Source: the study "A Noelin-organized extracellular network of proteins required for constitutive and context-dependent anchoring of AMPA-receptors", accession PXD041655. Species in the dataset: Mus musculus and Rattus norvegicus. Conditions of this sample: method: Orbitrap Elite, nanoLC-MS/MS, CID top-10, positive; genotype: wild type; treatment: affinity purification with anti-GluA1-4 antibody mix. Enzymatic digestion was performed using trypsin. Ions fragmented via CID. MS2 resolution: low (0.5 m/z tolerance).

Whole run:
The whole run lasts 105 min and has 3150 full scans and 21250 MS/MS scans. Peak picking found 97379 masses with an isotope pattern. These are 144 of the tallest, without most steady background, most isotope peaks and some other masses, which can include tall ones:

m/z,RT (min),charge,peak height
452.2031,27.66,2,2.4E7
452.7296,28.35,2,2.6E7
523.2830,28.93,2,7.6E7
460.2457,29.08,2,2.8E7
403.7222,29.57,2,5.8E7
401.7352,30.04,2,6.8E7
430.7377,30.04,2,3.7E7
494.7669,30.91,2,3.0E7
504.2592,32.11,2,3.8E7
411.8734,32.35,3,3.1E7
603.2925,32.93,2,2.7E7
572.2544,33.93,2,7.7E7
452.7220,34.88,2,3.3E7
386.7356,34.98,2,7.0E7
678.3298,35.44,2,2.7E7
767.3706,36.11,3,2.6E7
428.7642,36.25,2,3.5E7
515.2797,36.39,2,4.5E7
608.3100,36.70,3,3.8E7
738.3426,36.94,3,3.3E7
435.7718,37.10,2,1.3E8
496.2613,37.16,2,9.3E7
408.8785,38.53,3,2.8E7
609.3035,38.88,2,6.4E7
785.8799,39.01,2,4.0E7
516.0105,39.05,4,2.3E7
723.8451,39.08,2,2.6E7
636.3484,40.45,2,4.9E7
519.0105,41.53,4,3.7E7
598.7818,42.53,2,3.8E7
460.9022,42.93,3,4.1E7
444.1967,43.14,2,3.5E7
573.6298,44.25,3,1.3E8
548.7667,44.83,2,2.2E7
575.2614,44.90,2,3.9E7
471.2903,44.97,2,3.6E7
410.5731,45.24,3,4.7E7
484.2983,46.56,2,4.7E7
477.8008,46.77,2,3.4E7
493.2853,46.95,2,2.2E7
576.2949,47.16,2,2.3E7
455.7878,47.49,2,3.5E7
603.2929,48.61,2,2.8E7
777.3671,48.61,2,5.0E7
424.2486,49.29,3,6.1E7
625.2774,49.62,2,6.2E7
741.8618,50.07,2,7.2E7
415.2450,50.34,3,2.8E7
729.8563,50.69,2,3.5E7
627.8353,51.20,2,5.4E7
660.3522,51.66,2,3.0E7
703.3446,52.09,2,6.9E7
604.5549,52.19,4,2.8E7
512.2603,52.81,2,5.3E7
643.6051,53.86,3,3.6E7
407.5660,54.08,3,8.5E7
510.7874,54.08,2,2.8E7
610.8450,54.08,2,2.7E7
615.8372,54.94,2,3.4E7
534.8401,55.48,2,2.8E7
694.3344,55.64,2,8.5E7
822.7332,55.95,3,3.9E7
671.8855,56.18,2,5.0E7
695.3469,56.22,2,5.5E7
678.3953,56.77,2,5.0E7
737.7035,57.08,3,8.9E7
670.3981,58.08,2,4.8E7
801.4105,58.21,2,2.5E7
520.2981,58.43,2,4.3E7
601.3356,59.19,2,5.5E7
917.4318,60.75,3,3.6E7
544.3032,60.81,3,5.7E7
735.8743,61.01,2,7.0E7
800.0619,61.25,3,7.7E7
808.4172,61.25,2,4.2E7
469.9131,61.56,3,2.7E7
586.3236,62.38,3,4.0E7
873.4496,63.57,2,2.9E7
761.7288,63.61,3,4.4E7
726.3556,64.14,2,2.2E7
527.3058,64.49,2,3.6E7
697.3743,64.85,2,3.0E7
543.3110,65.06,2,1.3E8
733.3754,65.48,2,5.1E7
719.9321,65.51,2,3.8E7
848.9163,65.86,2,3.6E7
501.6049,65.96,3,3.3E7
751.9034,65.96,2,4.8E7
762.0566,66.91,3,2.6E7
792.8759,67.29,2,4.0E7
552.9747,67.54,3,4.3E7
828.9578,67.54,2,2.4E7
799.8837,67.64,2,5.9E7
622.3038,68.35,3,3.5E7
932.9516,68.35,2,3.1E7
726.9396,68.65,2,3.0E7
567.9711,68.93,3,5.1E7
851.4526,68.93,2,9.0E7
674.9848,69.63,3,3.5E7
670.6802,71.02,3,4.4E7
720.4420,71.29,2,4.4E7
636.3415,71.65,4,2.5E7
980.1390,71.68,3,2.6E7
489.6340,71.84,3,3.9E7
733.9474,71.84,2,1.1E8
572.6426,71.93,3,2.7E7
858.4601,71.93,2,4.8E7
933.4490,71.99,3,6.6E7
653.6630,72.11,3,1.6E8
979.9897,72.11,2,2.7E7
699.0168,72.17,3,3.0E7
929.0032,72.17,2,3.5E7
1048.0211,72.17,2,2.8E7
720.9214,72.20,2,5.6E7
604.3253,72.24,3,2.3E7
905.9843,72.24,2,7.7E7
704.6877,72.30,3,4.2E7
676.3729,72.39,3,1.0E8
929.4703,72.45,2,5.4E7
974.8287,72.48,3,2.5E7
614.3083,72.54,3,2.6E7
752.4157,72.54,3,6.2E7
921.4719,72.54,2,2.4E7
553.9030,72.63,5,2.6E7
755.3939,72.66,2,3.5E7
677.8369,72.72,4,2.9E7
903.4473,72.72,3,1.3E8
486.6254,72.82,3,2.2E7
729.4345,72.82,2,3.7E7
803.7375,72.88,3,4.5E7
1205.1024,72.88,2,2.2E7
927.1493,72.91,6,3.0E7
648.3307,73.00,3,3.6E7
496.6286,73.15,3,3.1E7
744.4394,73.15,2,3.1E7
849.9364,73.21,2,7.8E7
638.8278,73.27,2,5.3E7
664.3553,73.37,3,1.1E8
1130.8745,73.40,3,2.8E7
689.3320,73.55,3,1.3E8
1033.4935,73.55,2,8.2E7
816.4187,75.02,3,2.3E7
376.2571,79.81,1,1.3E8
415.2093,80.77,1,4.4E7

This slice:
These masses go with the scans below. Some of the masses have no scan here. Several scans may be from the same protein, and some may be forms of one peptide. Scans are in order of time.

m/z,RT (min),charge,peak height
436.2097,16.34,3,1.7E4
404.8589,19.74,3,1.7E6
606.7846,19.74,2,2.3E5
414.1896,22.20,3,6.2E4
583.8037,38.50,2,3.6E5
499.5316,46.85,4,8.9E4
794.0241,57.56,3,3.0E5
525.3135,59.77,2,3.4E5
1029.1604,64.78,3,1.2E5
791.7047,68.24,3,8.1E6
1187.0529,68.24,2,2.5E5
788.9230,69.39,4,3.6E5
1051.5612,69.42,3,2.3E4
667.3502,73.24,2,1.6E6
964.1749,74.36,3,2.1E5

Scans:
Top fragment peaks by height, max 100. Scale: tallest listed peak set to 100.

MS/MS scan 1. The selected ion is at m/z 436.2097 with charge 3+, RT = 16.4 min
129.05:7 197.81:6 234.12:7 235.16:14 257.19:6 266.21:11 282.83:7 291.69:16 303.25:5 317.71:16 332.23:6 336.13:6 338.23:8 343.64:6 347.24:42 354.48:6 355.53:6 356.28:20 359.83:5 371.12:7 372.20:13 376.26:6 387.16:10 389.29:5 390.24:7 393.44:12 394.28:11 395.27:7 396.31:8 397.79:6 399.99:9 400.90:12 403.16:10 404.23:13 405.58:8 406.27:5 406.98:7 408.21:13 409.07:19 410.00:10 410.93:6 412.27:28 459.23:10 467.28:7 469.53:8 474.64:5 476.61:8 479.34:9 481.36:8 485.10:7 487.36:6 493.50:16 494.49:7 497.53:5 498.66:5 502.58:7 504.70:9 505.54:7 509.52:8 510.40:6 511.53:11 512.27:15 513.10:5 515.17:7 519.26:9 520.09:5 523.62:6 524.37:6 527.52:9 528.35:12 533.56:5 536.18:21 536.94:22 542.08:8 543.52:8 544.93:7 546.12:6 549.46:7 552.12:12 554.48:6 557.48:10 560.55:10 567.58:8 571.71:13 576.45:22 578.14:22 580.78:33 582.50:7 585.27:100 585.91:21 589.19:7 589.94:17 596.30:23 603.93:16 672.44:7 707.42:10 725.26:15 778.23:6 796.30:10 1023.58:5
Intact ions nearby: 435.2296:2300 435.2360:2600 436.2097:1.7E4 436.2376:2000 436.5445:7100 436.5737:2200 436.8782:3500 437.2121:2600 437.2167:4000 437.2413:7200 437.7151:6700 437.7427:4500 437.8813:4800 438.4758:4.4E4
Matched peaks: 412.27 is y3, 511.53 is y4, 582.50 is y5, 291.69 is y5²⁺, 356.28 is y6²⁺, 479.34 is y8²⁺, 536.94 is y9²⁺, 585.27 is y10²⁺, 235.16 is b2, 596.30 is b5, 725.26 is b6, 796.30 is b7, 580.78 is b10²⁺, 347.24 is y6-H2O²⁺
Hits: {"HPDMDEAVHKK": "secure, 99%"}

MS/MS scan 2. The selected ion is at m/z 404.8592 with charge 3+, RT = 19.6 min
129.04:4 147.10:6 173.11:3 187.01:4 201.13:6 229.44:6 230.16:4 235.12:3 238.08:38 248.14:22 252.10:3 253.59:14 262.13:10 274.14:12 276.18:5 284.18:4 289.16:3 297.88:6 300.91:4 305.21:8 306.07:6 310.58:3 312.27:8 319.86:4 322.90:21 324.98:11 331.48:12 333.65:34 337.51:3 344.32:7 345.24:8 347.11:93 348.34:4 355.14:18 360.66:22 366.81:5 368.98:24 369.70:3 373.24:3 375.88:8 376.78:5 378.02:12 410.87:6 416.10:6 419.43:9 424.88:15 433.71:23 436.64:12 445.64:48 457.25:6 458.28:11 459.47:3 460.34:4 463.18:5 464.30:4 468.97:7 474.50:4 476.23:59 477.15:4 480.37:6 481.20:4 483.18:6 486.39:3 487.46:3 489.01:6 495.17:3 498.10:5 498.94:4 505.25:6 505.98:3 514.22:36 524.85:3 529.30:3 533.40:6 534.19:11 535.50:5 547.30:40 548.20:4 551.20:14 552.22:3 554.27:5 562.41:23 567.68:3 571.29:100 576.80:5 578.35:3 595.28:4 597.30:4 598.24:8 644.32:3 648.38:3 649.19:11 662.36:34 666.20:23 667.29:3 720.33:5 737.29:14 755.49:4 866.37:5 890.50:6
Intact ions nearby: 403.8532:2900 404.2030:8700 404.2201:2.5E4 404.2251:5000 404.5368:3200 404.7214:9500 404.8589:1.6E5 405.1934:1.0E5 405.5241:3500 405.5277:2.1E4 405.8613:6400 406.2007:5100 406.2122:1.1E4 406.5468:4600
Matched peaks: 147.10 is y1, 248.14 is y2, 347.11 is y3, 476.23 is y4, 547.30 is y5, 274.14 is y5²⁺, 662.36 is y6, 331.48 is y6²⁺, 445.64 is y8²⁺, 514.22 is y9²⁺, 571.29 is y10²⁺, 551.20 is b5, 666.20 is b6, 333.65 is b6²⁺, 737.29 is b7, 368.98 is b7²⁺, 866.37 is b8, 433.71 is b8²⁺, 483.18 is b9²⁺, 230.16 is y2-H2O, 458.28 is y4-H2O, 436.64 is y8-H2O²⁺, 562.41 is y10-H2O²⁺, 649.19 is b6-NH3, 424.88 is b8-H2O²⁺, 534.19 is b10²⁺ or b5-NH3, 459.47 is y4-H2O isotope, 477.15 is y4 isotope, 548.20 is y5 isotope, 552.22 is b5 isotope, 667.29 is b6 isotope
Hits: {"ANHPMDAEVTK": "secure, 99%"}

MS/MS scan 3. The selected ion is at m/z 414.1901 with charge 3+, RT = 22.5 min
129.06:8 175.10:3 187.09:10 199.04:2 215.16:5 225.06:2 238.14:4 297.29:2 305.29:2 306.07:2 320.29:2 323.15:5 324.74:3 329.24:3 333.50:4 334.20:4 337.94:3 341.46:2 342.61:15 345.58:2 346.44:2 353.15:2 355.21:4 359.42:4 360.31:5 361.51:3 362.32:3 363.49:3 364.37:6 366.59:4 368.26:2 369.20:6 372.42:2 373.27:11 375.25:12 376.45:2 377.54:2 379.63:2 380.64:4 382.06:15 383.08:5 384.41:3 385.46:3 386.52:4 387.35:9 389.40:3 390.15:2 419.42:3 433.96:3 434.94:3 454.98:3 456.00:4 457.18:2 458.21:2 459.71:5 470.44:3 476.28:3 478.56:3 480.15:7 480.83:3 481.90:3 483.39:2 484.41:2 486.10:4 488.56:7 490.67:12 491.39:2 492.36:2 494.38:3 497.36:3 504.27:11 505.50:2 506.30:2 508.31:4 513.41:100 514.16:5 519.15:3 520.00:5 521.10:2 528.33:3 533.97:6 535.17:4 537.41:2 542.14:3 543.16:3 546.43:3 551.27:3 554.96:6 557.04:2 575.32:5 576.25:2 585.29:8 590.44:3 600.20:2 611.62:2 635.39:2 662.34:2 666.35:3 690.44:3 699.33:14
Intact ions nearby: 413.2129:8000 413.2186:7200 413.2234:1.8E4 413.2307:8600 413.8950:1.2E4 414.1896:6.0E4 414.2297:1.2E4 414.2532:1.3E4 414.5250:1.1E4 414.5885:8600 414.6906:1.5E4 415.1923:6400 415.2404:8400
Compared with scan 2, this peptide measures about 27.99 Da heavier. Shared peaks include that scan's b5 and b6. Moved by the same mass: that scan's y3 to 375.25, y4 to 504.27, y5 to 575.32.
Matched peaks: 375.25 is y3, 504.27 is y4, 575.32 is y5, 323.15 is b3, 551.27 is b5, 666.35 is b6, 376.45 is y3 isotope, 576.25 is y5 isotope
Hits: {"ANHPMDAEVT(fo)K": "probable, 85%", "other": "outside chance, 15%"}

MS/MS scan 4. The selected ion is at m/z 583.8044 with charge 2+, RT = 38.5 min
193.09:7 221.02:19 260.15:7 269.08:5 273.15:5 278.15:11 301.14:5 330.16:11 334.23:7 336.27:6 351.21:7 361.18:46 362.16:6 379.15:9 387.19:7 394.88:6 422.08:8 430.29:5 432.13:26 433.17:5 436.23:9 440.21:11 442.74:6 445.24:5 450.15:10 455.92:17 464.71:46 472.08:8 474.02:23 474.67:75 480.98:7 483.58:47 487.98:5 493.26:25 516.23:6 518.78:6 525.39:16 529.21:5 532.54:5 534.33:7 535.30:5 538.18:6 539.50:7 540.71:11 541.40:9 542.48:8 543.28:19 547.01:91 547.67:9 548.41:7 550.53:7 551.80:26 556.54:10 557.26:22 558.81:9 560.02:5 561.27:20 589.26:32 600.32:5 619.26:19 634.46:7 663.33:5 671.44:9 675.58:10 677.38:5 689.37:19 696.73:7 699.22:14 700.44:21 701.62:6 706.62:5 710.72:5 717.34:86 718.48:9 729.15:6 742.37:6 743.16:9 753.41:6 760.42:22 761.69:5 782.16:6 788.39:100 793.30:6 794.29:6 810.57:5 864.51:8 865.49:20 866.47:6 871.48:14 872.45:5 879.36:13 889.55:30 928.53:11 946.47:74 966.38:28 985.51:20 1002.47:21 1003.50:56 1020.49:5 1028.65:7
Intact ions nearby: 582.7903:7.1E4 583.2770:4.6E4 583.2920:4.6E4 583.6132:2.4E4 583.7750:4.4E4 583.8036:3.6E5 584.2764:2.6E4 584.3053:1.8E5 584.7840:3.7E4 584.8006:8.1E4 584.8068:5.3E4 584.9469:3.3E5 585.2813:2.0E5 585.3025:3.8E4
Matched peaks: 361.18 is y3, 589.26 is y5, 717.34 is y6, 788.39 is y7, 889.55 is y8, 946.47 is y9, 1003.50 is y10, 221.02 is b2, 278.15 is b3, 379.15 is b4, 450.15 is b5, 1020.49 is b10, 871.48 is y8-H2O, 464.71 is y9-H2O²⁺, 985.51 is y10-H2O, 432.13 is b5-H2O, 561.27 is b6-NH3, 1002.47 is b10-H2O, 193.09 is a2, 351.21 is a4, 879.36 is a9, 362.16 is y3 isotope, 433.17 is b5-H2O isotope, 718.48 is y6 isotope
Hits: {"YGGTAQS(fo)LTLK": "uncertain, 50%", "YGGTAQSLT(fo)LK": "outside chance, 35%", "other": "outside chance, 15%"}
The site of the modification is ambiguous.

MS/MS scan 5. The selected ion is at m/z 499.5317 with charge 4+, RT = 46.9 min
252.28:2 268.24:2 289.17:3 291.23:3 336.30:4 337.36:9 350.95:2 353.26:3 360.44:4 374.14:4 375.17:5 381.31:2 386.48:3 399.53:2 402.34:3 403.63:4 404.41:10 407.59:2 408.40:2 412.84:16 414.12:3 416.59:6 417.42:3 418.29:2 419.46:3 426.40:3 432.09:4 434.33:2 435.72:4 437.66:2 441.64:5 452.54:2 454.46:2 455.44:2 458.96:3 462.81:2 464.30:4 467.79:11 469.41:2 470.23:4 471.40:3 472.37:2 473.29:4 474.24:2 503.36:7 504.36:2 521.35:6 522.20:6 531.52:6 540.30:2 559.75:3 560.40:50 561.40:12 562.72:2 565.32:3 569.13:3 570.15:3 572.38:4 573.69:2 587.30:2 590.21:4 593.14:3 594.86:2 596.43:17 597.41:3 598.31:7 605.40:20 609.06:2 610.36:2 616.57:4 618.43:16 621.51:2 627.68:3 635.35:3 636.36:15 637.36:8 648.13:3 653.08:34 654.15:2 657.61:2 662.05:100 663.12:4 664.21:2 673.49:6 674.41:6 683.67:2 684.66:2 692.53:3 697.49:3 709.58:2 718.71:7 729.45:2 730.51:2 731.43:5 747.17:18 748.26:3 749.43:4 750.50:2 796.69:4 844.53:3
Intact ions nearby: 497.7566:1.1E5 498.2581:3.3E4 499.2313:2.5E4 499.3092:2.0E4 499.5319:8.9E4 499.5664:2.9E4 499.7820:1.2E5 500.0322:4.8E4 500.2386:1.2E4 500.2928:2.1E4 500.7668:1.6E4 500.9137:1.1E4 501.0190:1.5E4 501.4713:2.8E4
Matched peaks: 291.23 is y3, 404.41 is y4, 503.36 is y5, 560.40 is y6, 673.49 is y7, 337.36 is y7²⁺, 572.38 is b5, 605.40 is b12²⁺, 662.05 is b13²⁺, 747.17 is b15²⁺, 596.43 is b12-H2O²⁺, 653.08 is b13-H2O²⁺, 504.36 is y5 isotope, 561.40 is y6 isotope
Hits: {"LAHHLGAHSTPSILGVISGK": "secure, 99%"}

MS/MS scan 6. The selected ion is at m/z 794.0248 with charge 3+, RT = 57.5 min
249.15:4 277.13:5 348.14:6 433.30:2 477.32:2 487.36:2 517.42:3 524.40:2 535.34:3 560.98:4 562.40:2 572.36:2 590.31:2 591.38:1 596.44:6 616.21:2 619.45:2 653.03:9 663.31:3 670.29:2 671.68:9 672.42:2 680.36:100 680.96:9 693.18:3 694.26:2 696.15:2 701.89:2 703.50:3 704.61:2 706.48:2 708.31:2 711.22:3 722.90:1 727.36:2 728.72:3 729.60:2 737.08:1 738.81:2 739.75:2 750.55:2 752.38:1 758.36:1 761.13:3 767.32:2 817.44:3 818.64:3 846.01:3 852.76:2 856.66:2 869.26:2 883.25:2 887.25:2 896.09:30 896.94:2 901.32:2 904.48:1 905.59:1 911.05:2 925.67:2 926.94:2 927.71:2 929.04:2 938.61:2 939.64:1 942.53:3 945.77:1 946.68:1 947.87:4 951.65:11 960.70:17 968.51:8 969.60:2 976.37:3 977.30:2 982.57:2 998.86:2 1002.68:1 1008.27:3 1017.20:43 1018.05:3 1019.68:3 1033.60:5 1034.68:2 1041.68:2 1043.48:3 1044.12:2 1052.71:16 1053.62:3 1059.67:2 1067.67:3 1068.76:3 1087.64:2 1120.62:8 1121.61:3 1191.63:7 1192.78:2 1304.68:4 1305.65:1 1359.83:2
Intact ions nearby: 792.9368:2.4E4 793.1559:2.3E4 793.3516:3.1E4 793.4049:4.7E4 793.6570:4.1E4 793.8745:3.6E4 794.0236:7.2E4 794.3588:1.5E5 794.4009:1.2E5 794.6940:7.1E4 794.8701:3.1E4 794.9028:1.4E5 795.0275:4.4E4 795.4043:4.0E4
Matched peaks: 817.44 is y7, 1033.60 is y9, 517.42 is y9²⁺, 1120.62 is y10, 560.98 is y10²⁺, 1191.63 is y11, 596.44 is y11²⁺, 1304.68 is y12, 653.03 is y12²⁺, 703.50 is y13²⁺, 896.09 is y16²⁺, 960.70 is y17²⁺, 1017.20 is y18²⁺, 1052.71 is y19²⁺, 277.13 is b2, 348.14 is b3, 590.31 is b5, 951.65 is y17-H2O²⁺, 249.15 is a2, 1034.68 is y9 isotope, 1121.61 is y10 isotope, 1192.78 is y11 isotope, 1305.65 is y12 isotope
Hits: {"YLALESM(ox)C(triox)TLASSEFSHEAVK": "probable, 85%", "other": "outside chance, 15%"}

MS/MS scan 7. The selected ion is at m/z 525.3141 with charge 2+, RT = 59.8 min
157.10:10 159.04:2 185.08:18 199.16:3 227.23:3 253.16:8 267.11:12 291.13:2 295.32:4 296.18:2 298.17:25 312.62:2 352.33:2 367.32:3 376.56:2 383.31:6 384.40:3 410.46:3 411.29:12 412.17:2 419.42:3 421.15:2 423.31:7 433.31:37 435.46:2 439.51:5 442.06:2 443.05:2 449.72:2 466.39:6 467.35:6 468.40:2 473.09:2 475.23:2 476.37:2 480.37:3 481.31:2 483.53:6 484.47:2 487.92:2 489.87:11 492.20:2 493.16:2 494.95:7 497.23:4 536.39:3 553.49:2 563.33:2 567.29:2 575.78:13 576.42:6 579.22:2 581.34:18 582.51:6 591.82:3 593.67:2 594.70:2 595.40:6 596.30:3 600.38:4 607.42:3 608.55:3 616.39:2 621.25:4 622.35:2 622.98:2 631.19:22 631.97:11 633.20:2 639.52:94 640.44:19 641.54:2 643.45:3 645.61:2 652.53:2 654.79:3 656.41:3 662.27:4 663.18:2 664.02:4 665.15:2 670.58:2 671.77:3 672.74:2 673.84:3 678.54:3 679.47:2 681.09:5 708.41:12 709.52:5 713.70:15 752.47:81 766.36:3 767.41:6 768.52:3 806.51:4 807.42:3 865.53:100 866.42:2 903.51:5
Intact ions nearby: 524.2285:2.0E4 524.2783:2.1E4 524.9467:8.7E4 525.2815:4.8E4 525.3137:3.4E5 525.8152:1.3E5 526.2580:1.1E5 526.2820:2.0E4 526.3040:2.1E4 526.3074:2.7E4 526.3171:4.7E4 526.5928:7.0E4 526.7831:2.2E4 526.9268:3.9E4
Matched peaks: 423.31 is y3, 639.52 is y5, 752.47 is y6, 865.53 is y7, 433.31 is y7²⁺, 489.87 is y8²⁺, 185.08 is b2, 298.17 is b3, 411.29 is b4, 903.51 is b8, 480.37 is b5-H2O, 157.10 is a2, 412.17 is b4 isotope, 640.44 is y5 isotope, 866.42 is y7 isotope
Hits: {"ALLLST(fo)YIK": "favoured, 75%", "ALLLS(fo)TYIK": "outside chance, 10%", "other": "outside chance, 15%"}
The site of the modification is ambiguous.

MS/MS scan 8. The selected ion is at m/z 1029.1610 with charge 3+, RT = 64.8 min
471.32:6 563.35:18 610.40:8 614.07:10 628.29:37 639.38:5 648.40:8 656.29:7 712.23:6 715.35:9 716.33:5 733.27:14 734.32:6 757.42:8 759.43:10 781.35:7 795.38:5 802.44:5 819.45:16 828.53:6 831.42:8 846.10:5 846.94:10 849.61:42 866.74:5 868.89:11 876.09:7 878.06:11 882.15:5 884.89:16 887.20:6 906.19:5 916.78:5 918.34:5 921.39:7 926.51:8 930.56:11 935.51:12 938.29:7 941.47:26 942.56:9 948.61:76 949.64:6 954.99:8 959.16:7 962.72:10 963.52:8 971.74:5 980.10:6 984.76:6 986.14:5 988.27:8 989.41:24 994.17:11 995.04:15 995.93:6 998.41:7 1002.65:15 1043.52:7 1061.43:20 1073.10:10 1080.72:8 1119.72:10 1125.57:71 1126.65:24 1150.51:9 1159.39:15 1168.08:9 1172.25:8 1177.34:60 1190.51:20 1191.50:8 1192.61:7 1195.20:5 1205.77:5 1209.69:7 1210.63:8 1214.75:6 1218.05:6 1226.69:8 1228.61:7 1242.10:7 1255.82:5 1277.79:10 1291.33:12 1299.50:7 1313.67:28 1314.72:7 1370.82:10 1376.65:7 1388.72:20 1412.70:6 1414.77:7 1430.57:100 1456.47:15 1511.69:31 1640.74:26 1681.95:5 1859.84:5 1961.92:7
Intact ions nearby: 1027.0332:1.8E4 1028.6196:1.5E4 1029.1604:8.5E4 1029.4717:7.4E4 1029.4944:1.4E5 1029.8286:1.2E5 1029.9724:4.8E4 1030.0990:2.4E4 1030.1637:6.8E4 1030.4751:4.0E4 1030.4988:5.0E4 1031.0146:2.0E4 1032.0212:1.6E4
Matched peaks: 757.42 is y7, 941.47 is y9, 471.32 is y9²⁺, 1125.57 is y11, 563.35 is y11²⁺, 1226.69 is y12, 614.07 is y12²⁺, 1313.67 is y13, 1412.70 is y14, 849.61 is y17²⁺, 948.61 is y19²⁺, 1119.72 is y23²⁺, 1177.34 is y24²⁺, 1291.33 is y26²⁺, 733.27 is b7, 1061.43 is b11, 1190.51 is b12, 1859.84 is b19, 930.56 is b19²⁺, 1073.10 is b22²⁺, 1456.47 is b30²⁺, 1209.69 is y12-NH3, 1168.08 is y24-H2O²⁺, 715.35 is b7-H2O, 878.06 is b18-H2O²⁺, 921.39 is b19-H2O²⁺, 942.56 is y9 isotope, 1126.65 is y11 isotope, 1191.50 is b12 isotope
Hits: {"DTSSNDIN(deam)GGVEPTPSTVSTPSPSADLLGLR": "probable, 85%", "other": "outside chance, 15%"}

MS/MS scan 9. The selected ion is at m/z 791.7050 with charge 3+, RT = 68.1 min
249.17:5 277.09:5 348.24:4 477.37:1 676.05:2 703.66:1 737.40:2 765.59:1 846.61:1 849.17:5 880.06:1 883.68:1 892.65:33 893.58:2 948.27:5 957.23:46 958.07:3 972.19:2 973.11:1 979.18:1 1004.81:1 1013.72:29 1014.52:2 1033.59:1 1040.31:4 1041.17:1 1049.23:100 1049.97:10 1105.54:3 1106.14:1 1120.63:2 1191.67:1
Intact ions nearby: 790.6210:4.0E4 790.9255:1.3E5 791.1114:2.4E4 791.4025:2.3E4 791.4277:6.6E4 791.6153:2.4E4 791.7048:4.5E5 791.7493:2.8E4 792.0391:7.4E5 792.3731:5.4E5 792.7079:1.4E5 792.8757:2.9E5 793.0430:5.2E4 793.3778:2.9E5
Compared with scan 6, the neutral mass is about 6.96 Da lighter. Shared peaks include scan 6's b2, b3, y10 and y11. Shifted by that mass, divided by the ion's charge: scan 6's y16²⁺ to 892.65, y17²⁺ to 957.23, y18²⁺ to 1013.72, y19²⁺ to 1049.23.
Matched peaks: 1120.63 is y10, 1191.67 is y11, 849.17 is y15²⁺, 892.65 is y16²⁺, 957.23 is y17²⁺, 1013.72 is y18²⁺, 1049.23 is y19²⁺, 277.09 is b2, 348.24 is b3, 948.27 is y17-H2O²⁺, 1040.31 is y19-H2O²⁺, 249.17 is a2
Hits: {"YLALESMC(cam)TLASSEFSHEAVK": "secure, 99%"}

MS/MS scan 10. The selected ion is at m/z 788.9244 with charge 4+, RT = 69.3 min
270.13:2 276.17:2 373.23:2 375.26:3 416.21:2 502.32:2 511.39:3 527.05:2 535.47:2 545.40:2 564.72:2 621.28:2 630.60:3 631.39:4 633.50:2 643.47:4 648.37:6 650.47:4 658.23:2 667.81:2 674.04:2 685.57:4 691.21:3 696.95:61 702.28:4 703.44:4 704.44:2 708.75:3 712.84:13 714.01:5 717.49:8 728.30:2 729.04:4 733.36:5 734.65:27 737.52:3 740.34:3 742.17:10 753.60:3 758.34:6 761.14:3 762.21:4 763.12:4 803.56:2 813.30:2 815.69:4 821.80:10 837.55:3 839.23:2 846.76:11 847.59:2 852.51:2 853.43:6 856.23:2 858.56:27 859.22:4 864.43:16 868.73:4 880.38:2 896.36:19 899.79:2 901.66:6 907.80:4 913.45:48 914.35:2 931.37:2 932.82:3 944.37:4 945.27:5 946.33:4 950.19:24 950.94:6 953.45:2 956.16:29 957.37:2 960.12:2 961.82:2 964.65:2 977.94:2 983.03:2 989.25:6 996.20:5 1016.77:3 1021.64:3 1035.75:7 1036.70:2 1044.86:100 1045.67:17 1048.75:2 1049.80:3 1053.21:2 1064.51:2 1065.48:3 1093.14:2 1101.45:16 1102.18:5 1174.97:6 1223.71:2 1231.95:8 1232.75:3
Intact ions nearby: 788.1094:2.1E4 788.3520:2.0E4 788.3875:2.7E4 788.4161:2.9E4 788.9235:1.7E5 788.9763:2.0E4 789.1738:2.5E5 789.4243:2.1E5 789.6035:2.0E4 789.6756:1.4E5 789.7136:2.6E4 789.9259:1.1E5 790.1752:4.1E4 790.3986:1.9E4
Matched peaks: 631.39 is y5, 702.28 is y6, 846.76 is y15²⁺, 896.36 is y16²⁺, 996.20 is y18²⁺, 696.95 is y19³⁺, 1101.45 is y20²⁺, 734.65 is y20³⁺, 1231.95 is y22²⁺, 821.80 is y22³⁺, 864.43 is y23³⁺, 913.45 is y24³⁺, 956.16 is y25³⁺, 416.21 is b4, 1065.48 is b9, 950.19 is y25-H2O³⁺ or y25-NH3³⁺, 1044.86 is y19²⁺ or y9
Hits: {"TSVQFQNFLPTVVHPGDLQTQLAVQTKR": "secure, 99%"}

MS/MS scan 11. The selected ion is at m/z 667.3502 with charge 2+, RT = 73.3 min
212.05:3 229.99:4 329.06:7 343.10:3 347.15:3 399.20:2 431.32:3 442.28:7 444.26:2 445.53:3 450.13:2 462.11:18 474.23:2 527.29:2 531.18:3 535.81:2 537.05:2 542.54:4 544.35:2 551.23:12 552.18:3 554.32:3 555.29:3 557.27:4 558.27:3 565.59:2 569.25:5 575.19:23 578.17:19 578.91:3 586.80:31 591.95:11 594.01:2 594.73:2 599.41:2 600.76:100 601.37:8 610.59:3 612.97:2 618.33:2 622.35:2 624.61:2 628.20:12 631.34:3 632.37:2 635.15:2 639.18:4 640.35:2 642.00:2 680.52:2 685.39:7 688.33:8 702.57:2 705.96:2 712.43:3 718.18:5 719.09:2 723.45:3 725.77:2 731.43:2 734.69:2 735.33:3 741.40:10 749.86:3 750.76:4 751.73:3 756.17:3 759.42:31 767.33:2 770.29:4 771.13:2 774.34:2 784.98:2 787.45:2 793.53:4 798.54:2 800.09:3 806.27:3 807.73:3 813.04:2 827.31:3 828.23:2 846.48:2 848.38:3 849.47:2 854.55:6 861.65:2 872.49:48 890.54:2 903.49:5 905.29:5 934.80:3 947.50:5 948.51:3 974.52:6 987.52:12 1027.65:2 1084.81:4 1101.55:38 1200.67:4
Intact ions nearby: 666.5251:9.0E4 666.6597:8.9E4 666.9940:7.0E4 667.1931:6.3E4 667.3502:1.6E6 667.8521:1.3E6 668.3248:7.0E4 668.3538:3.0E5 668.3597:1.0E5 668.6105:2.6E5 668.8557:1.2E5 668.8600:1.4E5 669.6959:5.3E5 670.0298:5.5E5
Matched peaks: 347.15 is y3, 462.11 is y4, 575.19 is y5, 688.33 is y6, 846.48 is y8, 903.49 is y9, 431.32 is b4, 872.49 is b9, 987.52 is b10, 1101.55 is b11, 1200.67 is b12, 628.20 is b7-H2O, 741.40 is b8-H2O, 854.55 is b9-H2O, 618.33 is a7, 731.43 is a8, 759.42 is y7 or b8
Hits: {"LLGFGSALLDNVD": "secure, 99%"}

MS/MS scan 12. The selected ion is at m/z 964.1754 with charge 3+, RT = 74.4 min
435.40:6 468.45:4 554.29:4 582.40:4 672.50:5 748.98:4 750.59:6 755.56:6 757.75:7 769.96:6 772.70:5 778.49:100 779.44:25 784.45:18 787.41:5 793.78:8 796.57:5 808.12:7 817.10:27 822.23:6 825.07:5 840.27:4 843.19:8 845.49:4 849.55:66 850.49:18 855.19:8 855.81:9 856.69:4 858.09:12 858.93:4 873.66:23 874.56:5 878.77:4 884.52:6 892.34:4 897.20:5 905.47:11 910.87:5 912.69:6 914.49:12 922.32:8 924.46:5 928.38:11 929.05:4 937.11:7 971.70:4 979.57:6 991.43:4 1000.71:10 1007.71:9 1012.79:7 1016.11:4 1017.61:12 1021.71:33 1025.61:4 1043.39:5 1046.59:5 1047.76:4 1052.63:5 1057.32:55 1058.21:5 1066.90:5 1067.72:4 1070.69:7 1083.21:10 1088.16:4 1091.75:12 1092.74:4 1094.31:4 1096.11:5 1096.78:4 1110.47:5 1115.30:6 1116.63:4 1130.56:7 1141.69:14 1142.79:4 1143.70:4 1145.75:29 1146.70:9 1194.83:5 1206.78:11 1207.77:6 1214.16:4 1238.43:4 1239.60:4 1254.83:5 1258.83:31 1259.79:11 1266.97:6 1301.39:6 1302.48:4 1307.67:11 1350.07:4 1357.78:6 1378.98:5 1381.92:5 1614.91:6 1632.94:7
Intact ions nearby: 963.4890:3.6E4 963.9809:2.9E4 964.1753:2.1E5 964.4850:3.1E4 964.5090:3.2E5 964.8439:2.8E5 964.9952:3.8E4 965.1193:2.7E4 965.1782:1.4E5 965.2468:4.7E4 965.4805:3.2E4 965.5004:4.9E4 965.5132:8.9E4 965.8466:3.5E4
Matched peaks: 435.40 is y3, 582.40 is y4, 778.49 is y6, 849.55 is y7, 1091.75 is y9, 1206.78 is y10, 1307.67 is y11, 1632.94 is y14, 817.10 is y14²⁺, 873.66 is y15²⁺, 1066.90 is y19²⁺, 1381.92 is y25²⁺, 672.50 is b6, 1046.59 is b10, 1145.75 is b11, 1258.83 is b12, 843.19 is b16²⁺, 1021.71 is b19²⁺, 1057.32 is b20²⁺, 779.44 is y6 isotope, 850.49 is y7 isotope, 1092.74 is y9 isotope, 1146.70 is b11 isotope, 1207.77 is y10 isotope, 1259.79 is b12 isotope
Hits: {"KDPAFLSSEAVLPDLTDELAPVFFLR": "secure, 99%"}

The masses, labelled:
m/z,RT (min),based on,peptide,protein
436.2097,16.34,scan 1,HPDMDEAVHKK,Shank1
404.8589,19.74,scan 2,ANHPMDAEVTK,Ap2a1
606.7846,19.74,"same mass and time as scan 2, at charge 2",ANHPMDAEVTK,Ap2a1
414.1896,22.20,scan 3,ANHPMDAEVT(fo)K,Ap2a1
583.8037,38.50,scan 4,YGGTAQS(fo)LTLK (only a guess),"Ap2a1, if the peptide is right"
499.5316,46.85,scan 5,LAHHLGAHSTPSILGVISGK,Dnajc16
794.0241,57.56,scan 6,YLALESM(ox)C(triox)TLASSEFSHEAVK,Ap2a1 (or a close relative)
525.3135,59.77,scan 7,ALLLST(fo)YIK (site uncertain),Ap2a1 (or a close relative)
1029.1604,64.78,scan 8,DTSSNDIN(deam)GGVEPTPSTVSTPSPSADLLGLR,Ap2a1
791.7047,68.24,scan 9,YLALESMC(cam)TLASSEFSHEAVK,Ap2a1 (or a close relative)
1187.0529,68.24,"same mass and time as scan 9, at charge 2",YLALESMC(cam)TLASSEFSHEAVK,Ap2a1 (or a close relative)
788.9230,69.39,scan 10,TSVQFQNFLPTVVHPGDLQTQLAVQTKR,Ap2a1
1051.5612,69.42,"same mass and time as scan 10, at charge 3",TSVQFQNFLPTVVHPGDLQTQLAVQTKR,Ap2a1
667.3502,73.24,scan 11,LLGFGSALLDNVD,Ap2a1
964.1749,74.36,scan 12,KDPAFLSSEAVLPDLTDELAPVFFLR,Dnajc16

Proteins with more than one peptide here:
- Scans 2, 3, 6, 7, 8, 9, 10 and 11: 6 peptides of AP-2 complex subunit alpha-1 (Ap2a1, P17426). These scans cover residues 347-367, 539-547, 634-664, 784-811, 895-905 and 908-920 of its 977 residues. 2 of the peptides could also come from a close relative. Scan 4 may belong here too.
- Scans 5 and 12: 2 peptides of DnaJ homolog subfamily C member 16 (Dnajc16, Q80TN4). These scans cover residues 204-223 and 485-510 of its 772 residues.